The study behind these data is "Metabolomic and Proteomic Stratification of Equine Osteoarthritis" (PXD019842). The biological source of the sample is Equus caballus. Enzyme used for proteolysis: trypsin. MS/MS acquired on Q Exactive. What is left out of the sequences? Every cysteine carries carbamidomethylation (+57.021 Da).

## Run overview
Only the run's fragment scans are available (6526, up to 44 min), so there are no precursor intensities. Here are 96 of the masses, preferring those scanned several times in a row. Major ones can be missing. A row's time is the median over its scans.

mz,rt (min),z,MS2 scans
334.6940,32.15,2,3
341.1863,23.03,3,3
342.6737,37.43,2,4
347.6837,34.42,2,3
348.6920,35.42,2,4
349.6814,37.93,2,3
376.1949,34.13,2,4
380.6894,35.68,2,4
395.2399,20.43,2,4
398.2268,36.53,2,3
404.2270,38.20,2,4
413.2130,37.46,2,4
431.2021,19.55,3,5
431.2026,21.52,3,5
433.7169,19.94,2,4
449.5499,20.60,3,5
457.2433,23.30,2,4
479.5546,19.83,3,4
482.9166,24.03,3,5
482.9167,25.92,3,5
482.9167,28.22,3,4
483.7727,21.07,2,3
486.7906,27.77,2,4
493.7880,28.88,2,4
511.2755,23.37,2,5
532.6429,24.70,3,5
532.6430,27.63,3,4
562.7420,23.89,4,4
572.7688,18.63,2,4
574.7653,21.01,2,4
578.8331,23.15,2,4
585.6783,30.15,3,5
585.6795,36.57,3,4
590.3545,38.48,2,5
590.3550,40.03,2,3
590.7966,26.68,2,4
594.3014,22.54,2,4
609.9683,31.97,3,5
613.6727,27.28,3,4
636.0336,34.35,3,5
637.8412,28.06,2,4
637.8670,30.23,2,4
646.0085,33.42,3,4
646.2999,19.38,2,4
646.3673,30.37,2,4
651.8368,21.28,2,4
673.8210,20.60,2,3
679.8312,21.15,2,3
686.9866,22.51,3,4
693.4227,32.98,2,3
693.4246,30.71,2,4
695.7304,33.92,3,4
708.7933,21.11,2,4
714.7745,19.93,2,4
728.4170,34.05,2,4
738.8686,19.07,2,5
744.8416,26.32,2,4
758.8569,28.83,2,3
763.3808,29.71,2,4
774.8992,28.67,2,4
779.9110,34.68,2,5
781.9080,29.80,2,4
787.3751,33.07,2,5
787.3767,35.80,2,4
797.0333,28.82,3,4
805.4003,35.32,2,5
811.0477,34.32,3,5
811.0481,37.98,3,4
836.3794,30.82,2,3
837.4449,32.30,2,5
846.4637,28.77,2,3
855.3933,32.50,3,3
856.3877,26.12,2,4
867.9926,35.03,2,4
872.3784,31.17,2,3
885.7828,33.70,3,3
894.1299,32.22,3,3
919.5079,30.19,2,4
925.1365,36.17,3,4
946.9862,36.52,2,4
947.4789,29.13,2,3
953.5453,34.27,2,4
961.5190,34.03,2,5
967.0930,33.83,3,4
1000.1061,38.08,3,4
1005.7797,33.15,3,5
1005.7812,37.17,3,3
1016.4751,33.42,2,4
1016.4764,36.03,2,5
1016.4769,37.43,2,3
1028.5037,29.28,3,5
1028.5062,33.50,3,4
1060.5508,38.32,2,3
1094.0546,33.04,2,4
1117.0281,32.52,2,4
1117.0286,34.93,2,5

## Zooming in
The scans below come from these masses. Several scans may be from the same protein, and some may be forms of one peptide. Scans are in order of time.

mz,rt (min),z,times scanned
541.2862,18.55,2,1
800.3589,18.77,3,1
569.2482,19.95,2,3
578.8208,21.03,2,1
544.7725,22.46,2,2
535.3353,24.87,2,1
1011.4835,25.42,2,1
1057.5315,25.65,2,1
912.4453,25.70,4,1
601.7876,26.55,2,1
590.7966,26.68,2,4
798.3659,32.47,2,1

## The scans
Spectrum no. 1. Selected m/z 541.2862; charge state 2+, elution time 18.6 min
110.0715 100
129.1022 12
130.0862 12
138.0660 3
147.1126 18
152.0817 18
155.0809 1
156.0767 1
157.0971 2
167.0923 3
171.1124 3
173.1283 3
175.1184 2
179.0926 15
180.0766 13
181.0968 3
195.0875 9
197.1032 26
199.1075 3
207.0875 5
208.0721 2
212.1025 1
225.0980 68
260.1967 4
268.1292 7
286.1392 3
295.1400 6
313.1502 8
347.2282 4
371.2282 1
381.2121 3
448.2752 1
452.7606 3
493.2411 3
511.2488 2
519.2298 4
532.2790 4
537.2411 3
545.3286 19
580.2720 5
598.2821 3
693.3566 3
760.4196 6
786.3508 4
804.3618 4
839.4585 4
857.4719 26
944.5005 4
Ion assignments:
mz,ion
110.0715,imm(H)
129.1022,y1-H2O
130.0862,y1-NH3
147.1126,y1
155.0809,internal-PG
171.1124,internal-TP-CO
181.0968,internal-TP-H2O
197.1032,a2
199.1075,internal-TP
207.0875,b2-H2O
212.1025,internal-PGG
225.0980,b2
260.1967,y2
268.1292,internal-PTS-H2O
286.1392,internal-PTS
313.1502,internal-PGGT
347.2282,y3
448.2752,y4
511.2488,internal-PGGTPT
519.2298,b6-H2O
532.2790,prec-H2O^2
537.2411,b6
545.3286,y5
760.4196,y8
804.3618,b9-H2O
839.4585,y9-H2O
857.4719,y9
944.5005,y10
Call: HSPGGTPTSIK
Certainty: near certain
From: Kallikrein B1 (KLKB1, A0A9L0S4R5)

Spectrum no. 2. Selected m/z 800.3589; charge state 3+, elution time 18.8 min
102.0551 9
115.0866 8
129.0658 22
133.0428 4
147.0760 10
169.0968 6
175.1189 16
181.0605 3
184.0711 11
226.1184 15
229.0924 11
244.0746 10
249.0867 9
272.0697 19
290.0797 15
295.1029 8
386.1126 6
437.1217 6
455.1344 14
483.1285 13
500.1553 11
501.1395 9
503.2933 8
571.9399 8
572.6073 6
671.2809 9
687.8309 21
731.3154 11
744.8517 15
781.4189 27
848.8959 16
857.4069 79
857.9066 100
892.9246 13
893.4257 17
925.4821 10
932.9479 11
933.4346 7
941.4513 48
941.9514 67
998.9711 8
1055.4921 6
Ion assignments:
mz,ion
102.0551,a1
129.0658,internal-GA
133.0428,imm(C(cam))
169.0968,internal-PA
175.1189,y1
226.1184,internal-PQ
229.0924,internal-NN
272.0697,b2-H2O
290.0797,b2
386.1126,b3-H2O
500.1553,b4-H2O
501.1395,b4-NH3
503.2933,y4
687.8309,y13^2
744.8517,y14^2
848.8959,y16-NH3^2
857.4069,y16^2
857.9066,y16^2 iso1
892.9246,y17^2
893.4257,y17^2 iso1
925.4821,y8-NH3
941.4513,y18^2
941.9514,y18^2 iso1
1055.4921,y20^2
Call: ECNNPAPQNGGASCPGREVQTR
Certainty: very likely
From: Complement C8 alpha chain (C8A, A0A5F5PQS3)

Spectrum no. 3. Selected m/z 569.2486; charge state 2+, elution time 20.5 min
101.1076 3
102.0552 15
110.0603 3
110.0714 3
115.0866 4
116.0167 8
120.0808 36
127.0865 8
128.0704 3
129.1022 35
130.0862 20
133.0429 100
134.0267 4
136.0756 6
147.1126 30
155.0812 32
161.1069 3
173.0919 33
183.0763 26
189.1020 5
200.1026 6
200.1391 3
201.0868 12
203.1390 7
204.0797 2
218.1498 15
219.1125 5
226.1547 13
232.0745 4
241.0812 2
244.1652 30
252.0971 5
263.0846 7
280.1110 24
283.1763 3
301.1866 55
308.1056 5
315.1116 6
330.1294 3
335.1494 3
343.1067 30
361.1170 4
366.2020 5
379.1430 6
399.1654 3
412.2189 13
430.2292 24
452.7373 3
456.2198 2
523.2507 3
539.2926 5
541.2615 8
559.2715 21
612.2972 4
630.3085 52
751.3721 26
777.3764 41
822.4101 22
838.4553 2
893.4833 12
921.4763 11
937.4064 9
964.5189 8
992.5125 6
Ion assignments:
mz,ion
101.1076,imm(K)
102.0552,a1
120.0808,imm(F)
127.0865,internal-GP-CO
129.1022,y1-H2O
130.0862,y1-NH3
133.0429,imm(C(cam))
147.1126,y1
155.0812,internal-GP
173.0919,a2
183.0763,b2-H2O
201.0868,b2
204.0797,internal-AC-CO
219.1125,internal-FA
226.1547,y2-H2O
232.0745,internal-AC
244.1652,y2
280.1110,internal-CF-CO
283.1763,y3-H2O
301.1866,y3
308.1056,internal-CF
330.1294,internal-AEE
343.1067,b3-H2O
361.1170,b3
379.1430,internal-ACF
412.2189,y4-H2O
430.2292,y4
541.2615,y5-H2O
559.2715,y5
612.2972,y6-H2O
630.3085,y6
777.3764,y7
937.4064,y8
Call: EACFAEEGPK
Certainty: near certain
From: Albumin (ALB, P35747)

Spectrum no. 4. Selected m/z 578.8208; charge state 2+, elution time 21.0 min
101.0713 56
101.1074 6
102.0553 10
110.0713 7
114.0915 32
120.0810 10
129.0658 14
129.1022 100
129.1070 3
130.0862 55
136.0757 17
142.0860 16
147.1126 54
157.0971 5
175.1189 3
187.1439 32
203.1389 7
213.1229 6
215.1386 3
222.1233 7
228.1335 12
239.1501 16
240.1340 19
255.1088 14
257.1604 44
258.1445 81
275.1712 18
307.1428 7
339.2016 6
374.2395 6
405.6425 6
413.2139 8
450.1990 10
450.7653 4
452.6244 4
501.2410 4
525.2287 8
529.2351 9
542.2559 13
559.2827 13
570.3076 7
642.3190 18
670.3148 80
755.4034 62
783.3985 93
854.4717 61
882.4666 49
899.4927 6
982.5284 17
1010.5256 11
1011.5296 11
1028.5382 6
Ion assignments:
mz,ion
101.0713,imm(Q)
101.1074,imm(K)
102.0553,imm(E)
114.0915,a1
129.1022,y1-H2O
130.0862,y1-NH3
142.0860,b1
147.1126,y1
228.1335,internal-VQ
257.1604,y2-H2O
258.1445,y2-NH3
275.1712,y2
374.2395,y3
413.2139,b3
450.7653,y7^2
525.2287,b4-NH3
529.2351,internal-DREQ
542.2559,b4
570.3076,prec-NH3^2
642.3190,a5
670.3148,b5
755.4034,a6
783.3985,b6
854.4717,a7
882.4666,b7
982.5284,a8
1010.5256,b8
1011.5296,b8 iso1
Call: (ac)-VDREQLVQK
Certainty: near certain
From: Tyrosine 3-monooxygenase/tryptophan 5-monooxygenase activation protein gamma (YWHAG, F6ZFH9)

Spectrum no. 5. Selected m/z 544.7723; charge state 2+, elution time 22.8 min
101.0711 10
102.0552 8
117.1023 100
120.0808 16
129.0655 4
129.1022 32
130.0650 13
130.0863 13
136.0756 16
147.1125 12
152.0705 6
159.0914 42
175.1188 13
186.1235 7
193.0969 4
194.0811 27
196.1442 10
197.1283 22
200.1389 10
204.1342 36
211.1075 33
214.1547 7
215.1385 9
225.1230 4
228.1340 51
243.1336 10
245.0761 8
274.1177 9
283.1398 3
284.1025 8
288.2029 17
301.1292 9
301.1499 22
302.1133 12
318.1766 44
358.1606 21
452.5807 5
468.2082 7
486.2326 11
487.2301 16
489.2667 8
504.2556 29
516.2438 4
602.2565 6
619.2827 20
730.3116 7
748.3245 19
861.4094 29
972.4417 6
Ion assignments:
mz,ion
101.0711,imm(Q)
102.0552,imm(E)
129.1022,y1-H2O
130.0863,y1-NH3
147.1125,y1
159.0914,imm(W)
186.1235,y2-H2O
200.1389,a2
204.1342,y2
211.1075,b2-NH3
215.1385,internal-LE-CO
225.1230,internal-LE-H2O
228.1340,b2
243.1336,internal-LE
245.0761,internal-ED
274.1177,internal-DW-CO
301.1292,internal-WN
301.1499,y3-NH3
302.1133,internal-DW
318.1766,y3
358.1606,internal-LED
486.2326,y8-H2O^2
487.2301,y4-NH3
504.2556,y4
602.2565,y5-NH3
619.2827,y5
730.3116,y6-H2O
748.3245,y6
861.4094,y7
972.4417,y8-NH3
Call: VQLEDWNGK
Certainty: near certain
From: Fibrinogen gamma chain (FGG, F6W2Y1)

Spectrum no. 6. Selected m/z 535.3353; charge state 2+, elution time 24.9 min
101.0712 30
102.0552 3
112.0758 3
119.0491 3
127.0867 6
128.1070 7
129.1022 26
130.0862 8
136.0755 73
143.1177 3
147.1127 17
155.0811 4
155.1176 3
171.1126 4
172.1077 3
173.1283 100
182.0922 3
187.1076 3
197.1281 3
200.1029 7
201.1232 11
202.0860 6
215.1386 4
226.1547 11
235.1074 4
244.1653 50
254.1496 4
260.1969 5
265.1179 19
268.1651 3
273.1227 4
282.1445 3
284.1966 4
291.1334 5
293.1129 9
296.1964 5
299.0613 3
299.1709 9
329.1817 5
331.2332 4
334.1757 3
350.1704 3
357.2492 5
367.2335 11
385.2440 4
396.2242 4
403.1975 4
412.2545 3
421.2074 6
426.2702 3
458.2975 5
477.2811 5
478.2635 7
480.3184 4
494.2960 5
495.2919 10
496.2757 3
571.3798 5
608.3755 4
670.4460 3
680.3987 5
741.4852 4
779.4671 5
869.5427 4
Ion assignments:
mz,ion
101.0712,imm(Q)
129.1022,y1-H2O
130.0862,y1-NH3
147.1127,y1
173.1283,a2
201.1232,b2
226.1547,y2-H2O
244.1653,y2
284.1966,internal-AVL
299.1709,internal-VQA
329.1817,b3
357.2492,y3
385.2440,internal-AVLT
412.2545,internal-QAVL
426.2702,y8-H2O^2
458.2975,y4
571.3798,y5
670.4460,y6
741.4852,y7
869.5427,y8
Call: TVQAVLTIPK
Certainty: near certain
From: Serpin family F member 1 (SERPINF1, A0A9L0TIY3)
Apparently also in the isolation window: YEVSVYALK/2 at m/z 536.29, with y2 260.1969, b2 293.1129, y3 331.2332, y4 494.2960, y6 680.3987, y7 779.4671

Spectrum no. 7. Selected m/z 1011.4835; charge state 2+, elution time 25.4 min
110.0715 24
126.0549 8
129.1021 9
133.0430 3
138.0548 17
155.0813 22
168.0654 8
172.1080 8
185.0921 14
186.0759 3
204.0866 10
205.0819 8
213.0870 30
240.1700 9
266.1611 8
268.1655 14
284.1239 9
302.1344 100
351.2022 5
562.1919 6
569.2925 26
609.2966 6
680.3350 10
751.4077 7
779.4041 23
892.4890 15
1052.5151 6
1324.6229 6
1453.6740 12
Ion assignments:
mz,ion
110.0715,imm(H)
133.0430,imm(C(cam))
155.0813,internal-PG
185.0921,internal-PD-CO
205.0819,y2
213.0870,internal-PD
266.1611,b2
268.1655,internal-PGL
284.1239,y3-H2O
302.1344,y3
569.2925,y6
609.2966,b5
680.3350,b6
751.4077,a7
779.4041,b7
892.4890,b8
1052.5151,b9
1324.6229,b12
1453.6740,b13
Call: HKEDVAVICSGQEPGLPDA
Certainty: near certain
From: CD5 molecule like (CD5L, A0A9L0TP99)

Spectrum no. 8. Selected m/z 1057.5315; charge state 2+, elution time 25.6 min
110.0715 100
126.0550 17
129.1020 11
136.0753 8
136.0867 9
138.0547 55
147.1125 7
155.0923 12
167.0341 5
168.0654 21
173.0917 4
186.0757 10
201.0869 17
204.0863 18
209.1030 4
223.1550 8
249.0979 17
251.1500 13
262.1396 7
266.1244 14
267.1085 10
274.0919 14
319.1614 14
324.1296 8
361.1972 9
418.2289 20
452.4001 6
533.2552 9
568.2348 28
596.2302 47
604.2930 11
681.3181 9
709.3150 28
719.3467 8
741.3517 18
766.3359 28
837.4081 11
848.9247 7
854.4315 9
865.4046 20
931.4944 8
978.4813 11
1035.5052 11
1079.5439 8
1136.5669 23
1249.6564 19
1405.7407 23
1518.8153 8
Ion assignments:
mz,ion
110.0715,imm(H)
129.1020,y1-H2O
147.1125,y1
173.0917,a2
201.0869,b2
209.1030,internal-HA
223.1550,internal-HL-CO
249.0979,internal-EH-H2O
251.1500,internal-HL
262.1396,y2
267.1085,internal-EH
319.1614,y3
324.1296,internal-HAD
418.2289,y4
533.2552,y5
568.2348,a5
596.2302,b5
604.2930,y6
681.3181,a6
709.3150,b6
741.3517,y7
766.3359,b7
837.4081,y8-NH3
848.9247,b16^2
854.4315,y8
865.4046,b8
978.4813,b9
1035.5052,b10
1079.5439,y10
1136.5669,y11
1249.6564,y12
1405.7407,y14
1518.8153,y15
Call: AEEEHLGVLGPQLHADVGDK
Certainty: near certain
From: Ceruloplasmin (CP, F6PQ46)

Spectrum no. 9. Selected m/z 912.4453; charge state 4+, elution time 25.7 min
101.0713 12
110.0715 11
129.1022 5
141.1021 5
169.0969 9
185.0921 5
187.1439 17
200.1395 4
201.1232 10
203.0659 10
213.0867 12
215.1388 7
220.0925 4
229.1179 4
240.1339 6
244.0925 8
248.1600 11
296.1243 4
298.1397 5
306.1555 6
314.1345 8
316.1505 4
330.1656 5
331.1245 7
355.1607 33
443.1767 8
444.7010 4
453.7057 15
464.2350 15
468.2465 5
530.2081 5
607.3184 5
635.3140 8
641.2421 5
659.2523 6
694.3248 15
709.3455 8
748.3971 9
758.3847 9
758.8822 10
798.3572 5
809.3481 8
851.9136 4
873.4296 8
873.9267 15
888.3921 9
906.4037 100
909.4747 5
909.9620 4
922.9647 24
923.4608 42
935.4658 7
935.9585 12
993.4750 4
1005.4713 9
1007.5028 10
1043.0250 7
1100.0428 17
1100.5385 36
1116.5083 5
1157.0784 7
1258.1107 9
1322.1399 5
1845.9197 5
Ion assignments:
mz,ion
101.0713,imm(Q)
110.0715,imm(H)
129.1022,y1-H2O
141.1021,internal-PA-CO
169.0969,internal-PA
185.0921,internal-DP-CO
187.1439,a2
201.1232,internal-LS
203.0659,internal-SD
213.0867,internal-DP
215.1388,b2
229.1179,internal-LD
240.1339,internal-PAA
244.0925,internal-DQ
248.1600,y2
296.1243,internal-PDT-H2O
298.1397,internal-DLS-H2O
306.1555,internal-PAH
314.1345,internal-PDT
316.1505,internal-DLS
330.1656,b3
331.1245,internal-SDQ
355.1607,internal-PAAD
443.1767,internal-PDTE
444.7010,y8-H2O^2
453.7057,y8^2
464.2350,y4
468.2465,internal-PAADL
530.2081,internal-PDTES
607.3184,a6
635.3140,b6
659.2523,internal-PDTESE
694.3248,y6
748.3971,b7
809.3481,y7
873.4296,b16^2
873.9267,b16^2 iso1
888.3921,y8-H2O
906.4037,y8
922.9647,b17^2
923.4608,b17^2 iso1
1005.4713,y9
1100.0428,b21^2
1100.5385,b21^2 iso1
1116.5083,y10-NH3
Call: TLDPAHLGQNGVQREEVPAADLSDQVPDTESETK
Certainty: very likely
From: a variant or close relative of Complement C3 (C3, A0A9L0RG95)

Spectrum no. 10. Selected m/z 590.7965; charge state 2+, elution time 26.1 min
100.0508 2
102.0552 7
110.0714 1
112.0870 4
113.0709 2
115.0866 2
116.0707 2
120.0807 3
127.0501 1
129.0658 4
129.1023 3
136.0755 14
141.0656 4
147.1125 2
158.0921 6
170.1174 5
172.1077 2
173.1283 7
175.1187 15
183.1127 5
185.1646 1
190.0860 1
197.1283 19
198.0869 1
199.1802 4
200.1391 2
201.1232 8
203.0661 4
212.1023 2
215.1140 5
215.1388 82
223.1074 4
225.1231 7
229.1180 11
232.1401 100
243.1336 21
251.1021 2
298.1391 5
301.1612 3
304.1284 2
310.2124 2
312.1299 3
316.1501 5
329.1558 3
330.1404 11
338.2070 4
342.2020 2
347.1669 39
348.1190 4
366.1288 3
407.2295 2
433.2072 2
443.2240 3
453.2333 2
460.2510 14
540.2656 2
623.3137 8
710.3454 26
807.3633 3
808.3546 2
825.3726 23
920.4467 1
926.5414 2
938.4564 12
Ion assignments:
mz,ion
102.0552,a1
112.0870,imm(R-NH3)
136.0755,imm(Y)
158.0921,y1-NH3
175.1187,y1
201.1232,internal-LD-CO
203.0661,internal-DS
215.1140,y2-NH3
215.1388,a2
223.1074,internal-SY-CO
225.1231,b2-H2O
229.1180,internal-LD
232.1401,y2
243.1336,b2
251.1021,internal-SY
298.1391,internal-LDS-H2O
316.1501,internal-LDS
329.1558,y3-H2O
330.1404,y3-NH3
338.2070,b3-H2O
342.2020,internal-LLD
347.1669,y3
348.1190,internal-DSY-H2O
366.1288,internal-DSY
443.2240,y4-NH3
453.2333,b4-H2O
460.2510,y4
540.2656,b5-H2O
623.3137,y5
710.3454,y6
807.3633,y7-H2O
825.3726,y7
920.4467,y8-H2O
938.4564,y8
Call: ELLDSYIDGR
Certainty: near certain
From: Prothrombin (F2, F7BFJ1)

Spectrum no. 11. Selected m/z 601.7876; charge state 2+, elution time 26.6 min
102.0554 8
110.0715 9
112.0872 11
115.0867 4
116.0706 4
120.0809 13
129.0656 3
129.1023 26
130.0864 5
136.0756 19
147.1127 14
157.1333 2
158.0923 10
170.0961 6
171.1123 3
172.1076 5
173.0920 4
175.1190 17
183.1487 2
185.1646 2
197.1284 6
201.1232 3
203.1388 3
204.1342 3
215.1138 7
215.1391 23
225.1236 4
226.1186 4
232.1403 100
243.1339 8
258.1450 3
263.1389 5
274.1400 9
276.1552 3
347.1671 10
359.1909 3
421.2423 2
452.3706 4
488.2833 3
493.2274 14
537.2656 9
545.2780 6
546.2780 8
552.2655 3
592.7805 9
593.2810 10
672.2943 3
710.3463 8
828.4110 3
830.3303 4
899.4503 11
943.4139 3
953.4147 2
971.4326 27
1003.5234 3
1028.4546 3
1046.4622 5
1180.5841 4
Against scan 10, the neutral mass is about 21.98 Da heavier. Recurring here: scan 10's b2, y1, y2, y3 and y6.
Ion assignments:
mz,ion
102.0554,a1
112.0872,imm(R-NH3)
136.0756,imm(Y)
158.0923,y1-NH3
175.1190,y1
215.1138,y2-NH3
215.1391,a2
225.1236,b2-H2O
232.1403,y2
243.1339,b2
347.1671,y3
493.2274,b4
537.2656,y9^2
592.7805,prec-H2O^2
593.2810,prec-H2O^2 iso1
710.3463,y6
830.3303,y7-NH3
943.4139,y8-NH3
953.4147,b8-H2O
971.4326,b8
1028.4546,b9
Call: ELLDSYIDGR and a sodium ion in place of a proton (+21.982 Da), position not fixed by the fragments
Certainty: very likely
From: Prothrombin (F2, F7BFJ1)

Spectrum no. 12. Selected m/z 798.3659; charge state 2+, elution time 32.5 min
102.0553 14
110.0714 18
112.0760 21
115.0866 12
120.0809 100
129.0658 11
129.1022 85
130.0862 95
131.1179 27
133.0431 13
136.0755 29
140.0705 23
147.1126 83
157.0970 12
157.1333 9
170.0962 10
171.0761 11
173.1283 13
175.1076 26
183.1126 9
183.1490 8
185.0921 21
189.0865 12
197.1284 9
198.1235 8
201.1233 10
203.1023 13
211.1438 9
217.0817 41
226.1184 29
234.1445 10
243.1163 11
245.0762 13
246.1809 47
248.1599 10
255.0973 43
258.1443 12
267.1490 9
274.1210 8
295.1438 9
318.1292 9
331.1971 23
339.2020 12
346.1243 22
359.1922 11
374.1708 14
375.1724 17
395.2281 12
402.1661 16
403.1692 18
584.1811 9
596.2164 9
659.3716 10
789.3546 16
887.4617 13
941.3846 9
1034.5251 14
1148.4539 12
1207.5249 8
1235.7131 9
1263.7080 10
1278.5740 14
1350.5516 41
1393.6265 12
Ion assignments:
mz,ion
120.0809,imm(F)
129.1022,y1-H2O
130.0862,y1-NH3
147.1126,y1
175.1076,a2
185.0921,b2-H2O
203.1023,b2
246.1809,y2
318.1292,b3
584.1811,b5
789.3546,prec-H2O^2
941.3846,b8
1350.5516,b11
1393.6265,y11
Call: TTDEDFPLFFDVK and a sodium ion in place of a proton (+21.982 Da), position not fixed by the fragments
Certainty: very likely
From: Prothrombin (F2, F7BFJ1)

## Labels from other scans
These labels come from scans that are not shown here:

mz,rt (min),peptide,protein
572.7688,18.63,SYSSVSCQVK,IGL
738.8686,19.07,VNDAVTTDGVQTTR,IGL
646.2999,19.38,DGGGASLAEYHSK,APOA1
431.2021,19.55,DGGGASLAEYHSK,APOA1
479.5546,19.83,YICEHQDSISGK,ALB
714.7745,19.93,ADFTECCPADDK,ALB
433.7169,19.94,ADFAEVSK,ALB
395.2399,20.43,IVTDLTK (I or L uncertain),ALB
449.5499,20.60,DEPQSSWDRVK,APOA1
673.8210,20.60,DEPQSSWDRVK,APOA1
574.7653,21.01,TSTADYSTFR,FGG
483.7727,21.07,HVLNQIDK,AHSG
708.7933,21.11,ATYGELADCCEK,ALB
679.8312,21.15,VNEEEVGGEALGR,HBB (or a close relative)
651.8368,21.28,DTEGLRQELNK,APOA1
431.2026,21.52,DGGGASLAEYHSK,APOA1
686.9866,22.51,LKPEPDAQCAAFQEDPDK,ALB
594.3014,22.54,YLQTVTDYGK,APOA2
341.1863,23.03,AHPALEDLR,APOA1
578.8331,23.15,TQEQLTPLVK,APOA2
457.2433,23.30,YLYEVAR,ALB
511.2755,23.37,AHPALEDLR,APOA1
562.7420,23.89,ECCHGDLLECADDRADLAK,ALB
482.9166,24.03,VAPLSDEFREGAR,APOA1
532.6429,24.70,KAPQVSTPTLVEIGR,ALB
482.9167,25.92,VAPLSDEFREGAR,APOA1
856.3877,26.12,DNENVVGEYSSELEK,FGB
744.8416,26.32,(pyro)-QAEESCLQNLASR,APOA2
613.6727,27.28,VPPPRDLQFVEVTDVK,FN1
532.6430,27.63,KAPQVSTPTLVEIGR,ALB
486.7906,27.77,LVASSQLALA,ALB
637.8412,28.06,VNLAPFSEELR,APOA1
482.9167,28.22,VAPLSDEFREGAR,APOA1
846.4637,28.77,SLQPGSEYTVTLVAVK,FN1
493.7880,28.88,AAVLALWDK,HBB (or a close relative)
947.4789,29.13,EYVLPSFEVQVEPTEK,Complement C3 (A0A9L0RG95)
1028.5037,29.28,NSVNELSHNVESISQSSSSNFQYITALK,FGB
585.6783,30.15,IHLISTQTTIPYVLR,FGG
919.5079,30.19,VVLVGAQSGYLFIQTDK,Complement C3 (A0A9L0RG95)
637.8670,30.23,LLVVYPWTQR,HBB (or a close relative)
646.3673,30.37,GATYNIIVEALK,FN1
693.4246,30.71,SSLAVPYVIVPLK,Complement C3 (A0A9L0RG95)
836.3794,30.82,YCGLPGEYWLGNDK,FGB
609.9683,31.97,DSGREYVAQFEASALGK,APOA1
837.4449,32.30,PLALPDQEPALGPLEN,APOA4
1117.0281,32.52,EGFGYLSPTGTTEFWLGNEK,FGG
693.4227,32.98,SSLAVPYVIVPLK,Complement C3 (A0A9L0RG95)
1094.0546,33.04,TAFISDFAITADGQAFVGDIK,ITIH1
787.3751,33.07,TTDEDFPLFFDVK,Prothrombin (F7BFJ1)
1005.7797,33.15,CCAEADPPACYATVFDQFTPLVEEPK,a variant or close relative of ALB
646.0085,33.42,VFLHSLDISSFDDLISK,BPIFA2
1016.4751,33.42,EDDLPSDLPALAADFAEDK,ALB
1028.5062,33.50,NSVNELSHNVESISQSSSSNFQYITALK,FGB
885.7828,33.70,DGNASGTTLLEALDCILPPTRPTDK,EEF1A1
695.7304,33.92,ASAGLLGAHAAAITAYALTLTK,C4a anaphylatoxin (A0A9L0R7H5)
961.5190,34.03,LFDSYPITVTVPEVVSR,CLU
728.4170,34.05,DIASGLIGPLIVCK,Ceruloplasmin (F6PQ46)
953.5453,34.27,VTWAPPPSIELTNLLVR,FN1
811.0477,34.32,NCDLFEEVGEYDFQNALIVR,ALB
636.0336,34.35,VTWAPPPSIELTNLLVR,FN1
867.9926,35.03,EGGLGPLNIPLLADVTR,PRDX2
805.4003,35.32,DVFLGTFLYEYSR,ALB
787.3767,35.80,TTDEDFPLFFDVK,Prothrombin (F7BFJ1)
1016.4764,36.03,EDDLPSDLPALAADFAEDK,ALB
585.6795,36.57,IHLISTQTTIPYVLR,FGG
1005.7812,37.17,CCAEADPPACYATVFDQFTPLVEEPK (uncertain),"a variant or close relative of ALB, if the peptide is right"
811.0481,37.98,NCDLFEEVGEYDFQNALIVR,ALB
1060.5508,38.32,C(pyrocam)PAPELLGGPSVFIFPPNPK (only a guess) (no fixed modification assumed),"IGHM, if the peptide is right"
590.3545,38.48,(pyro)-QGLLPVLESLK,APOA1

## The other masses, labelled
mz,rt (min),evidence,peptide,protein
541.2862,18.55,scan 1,HSPGGTPTSIK,KLKB1
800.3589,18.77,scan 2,ECNNPAPQNGGASCPGREVQTR,C8A
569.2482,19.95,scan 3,EACFAEEGPK,ALB
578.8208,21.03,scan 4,(ac)-VDREQLVQK,YWHAG
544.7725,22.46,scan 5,VQLEDWNGK,FGG
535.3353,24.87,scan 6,TVQAVLTIPK,SERPINF1
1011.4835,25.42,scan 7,HKEDVAVICSGQEPGLPDA,CD5L
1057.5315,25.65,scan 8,AEEEHLGVLGPQLHADVGDK,Ceruloplasmin (F6PQ46)
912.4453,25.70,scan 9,TLDPAHLGQNGVQREEVPAADLSDQVPDTESETK,a variant or close relative of Complement C3 (A0A9L0RG95)
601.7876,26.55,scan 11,ELLDSYIDGR with a sodium ion in place of a proton (+21.982 Da) (unlocalised),Prothrombin (F7BFJ1)
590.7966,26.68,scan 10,ELLDSYIDGR,Prothrombin (F7BFJ1)
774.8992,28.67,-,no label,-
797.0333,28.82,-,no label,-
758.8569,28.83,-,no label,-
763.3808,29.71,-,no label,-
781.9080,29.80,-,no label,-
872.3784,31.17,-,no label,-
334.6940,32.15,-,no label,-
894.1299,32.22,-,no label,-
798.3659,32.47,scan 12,TTDEDFPLFFDVK with a sodium ion in place of a proton (+21.982 Da) (unlocalised),Prothrombin (F7BFJ1)
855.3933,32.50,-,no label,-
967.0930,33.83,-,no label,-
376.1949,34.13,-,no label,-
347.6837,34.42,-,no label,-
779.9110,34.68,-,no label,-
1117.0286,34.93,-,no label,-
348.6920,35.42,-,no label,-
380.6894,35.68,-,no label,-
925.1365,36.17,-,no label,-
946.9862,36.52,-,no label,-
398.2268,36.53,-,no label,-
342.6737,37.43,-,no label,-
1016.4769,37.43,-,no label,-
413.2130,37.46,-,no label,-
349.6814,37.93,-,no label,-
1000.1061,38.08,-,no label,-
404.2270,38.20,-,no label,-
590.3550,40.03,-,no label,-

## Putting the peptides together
- Scans 10, 11 and 12: 2 peptides of Prothrombin (F2, F7BFJ1). These scans cover residues 315-327 and 354-363 of its 622 residues.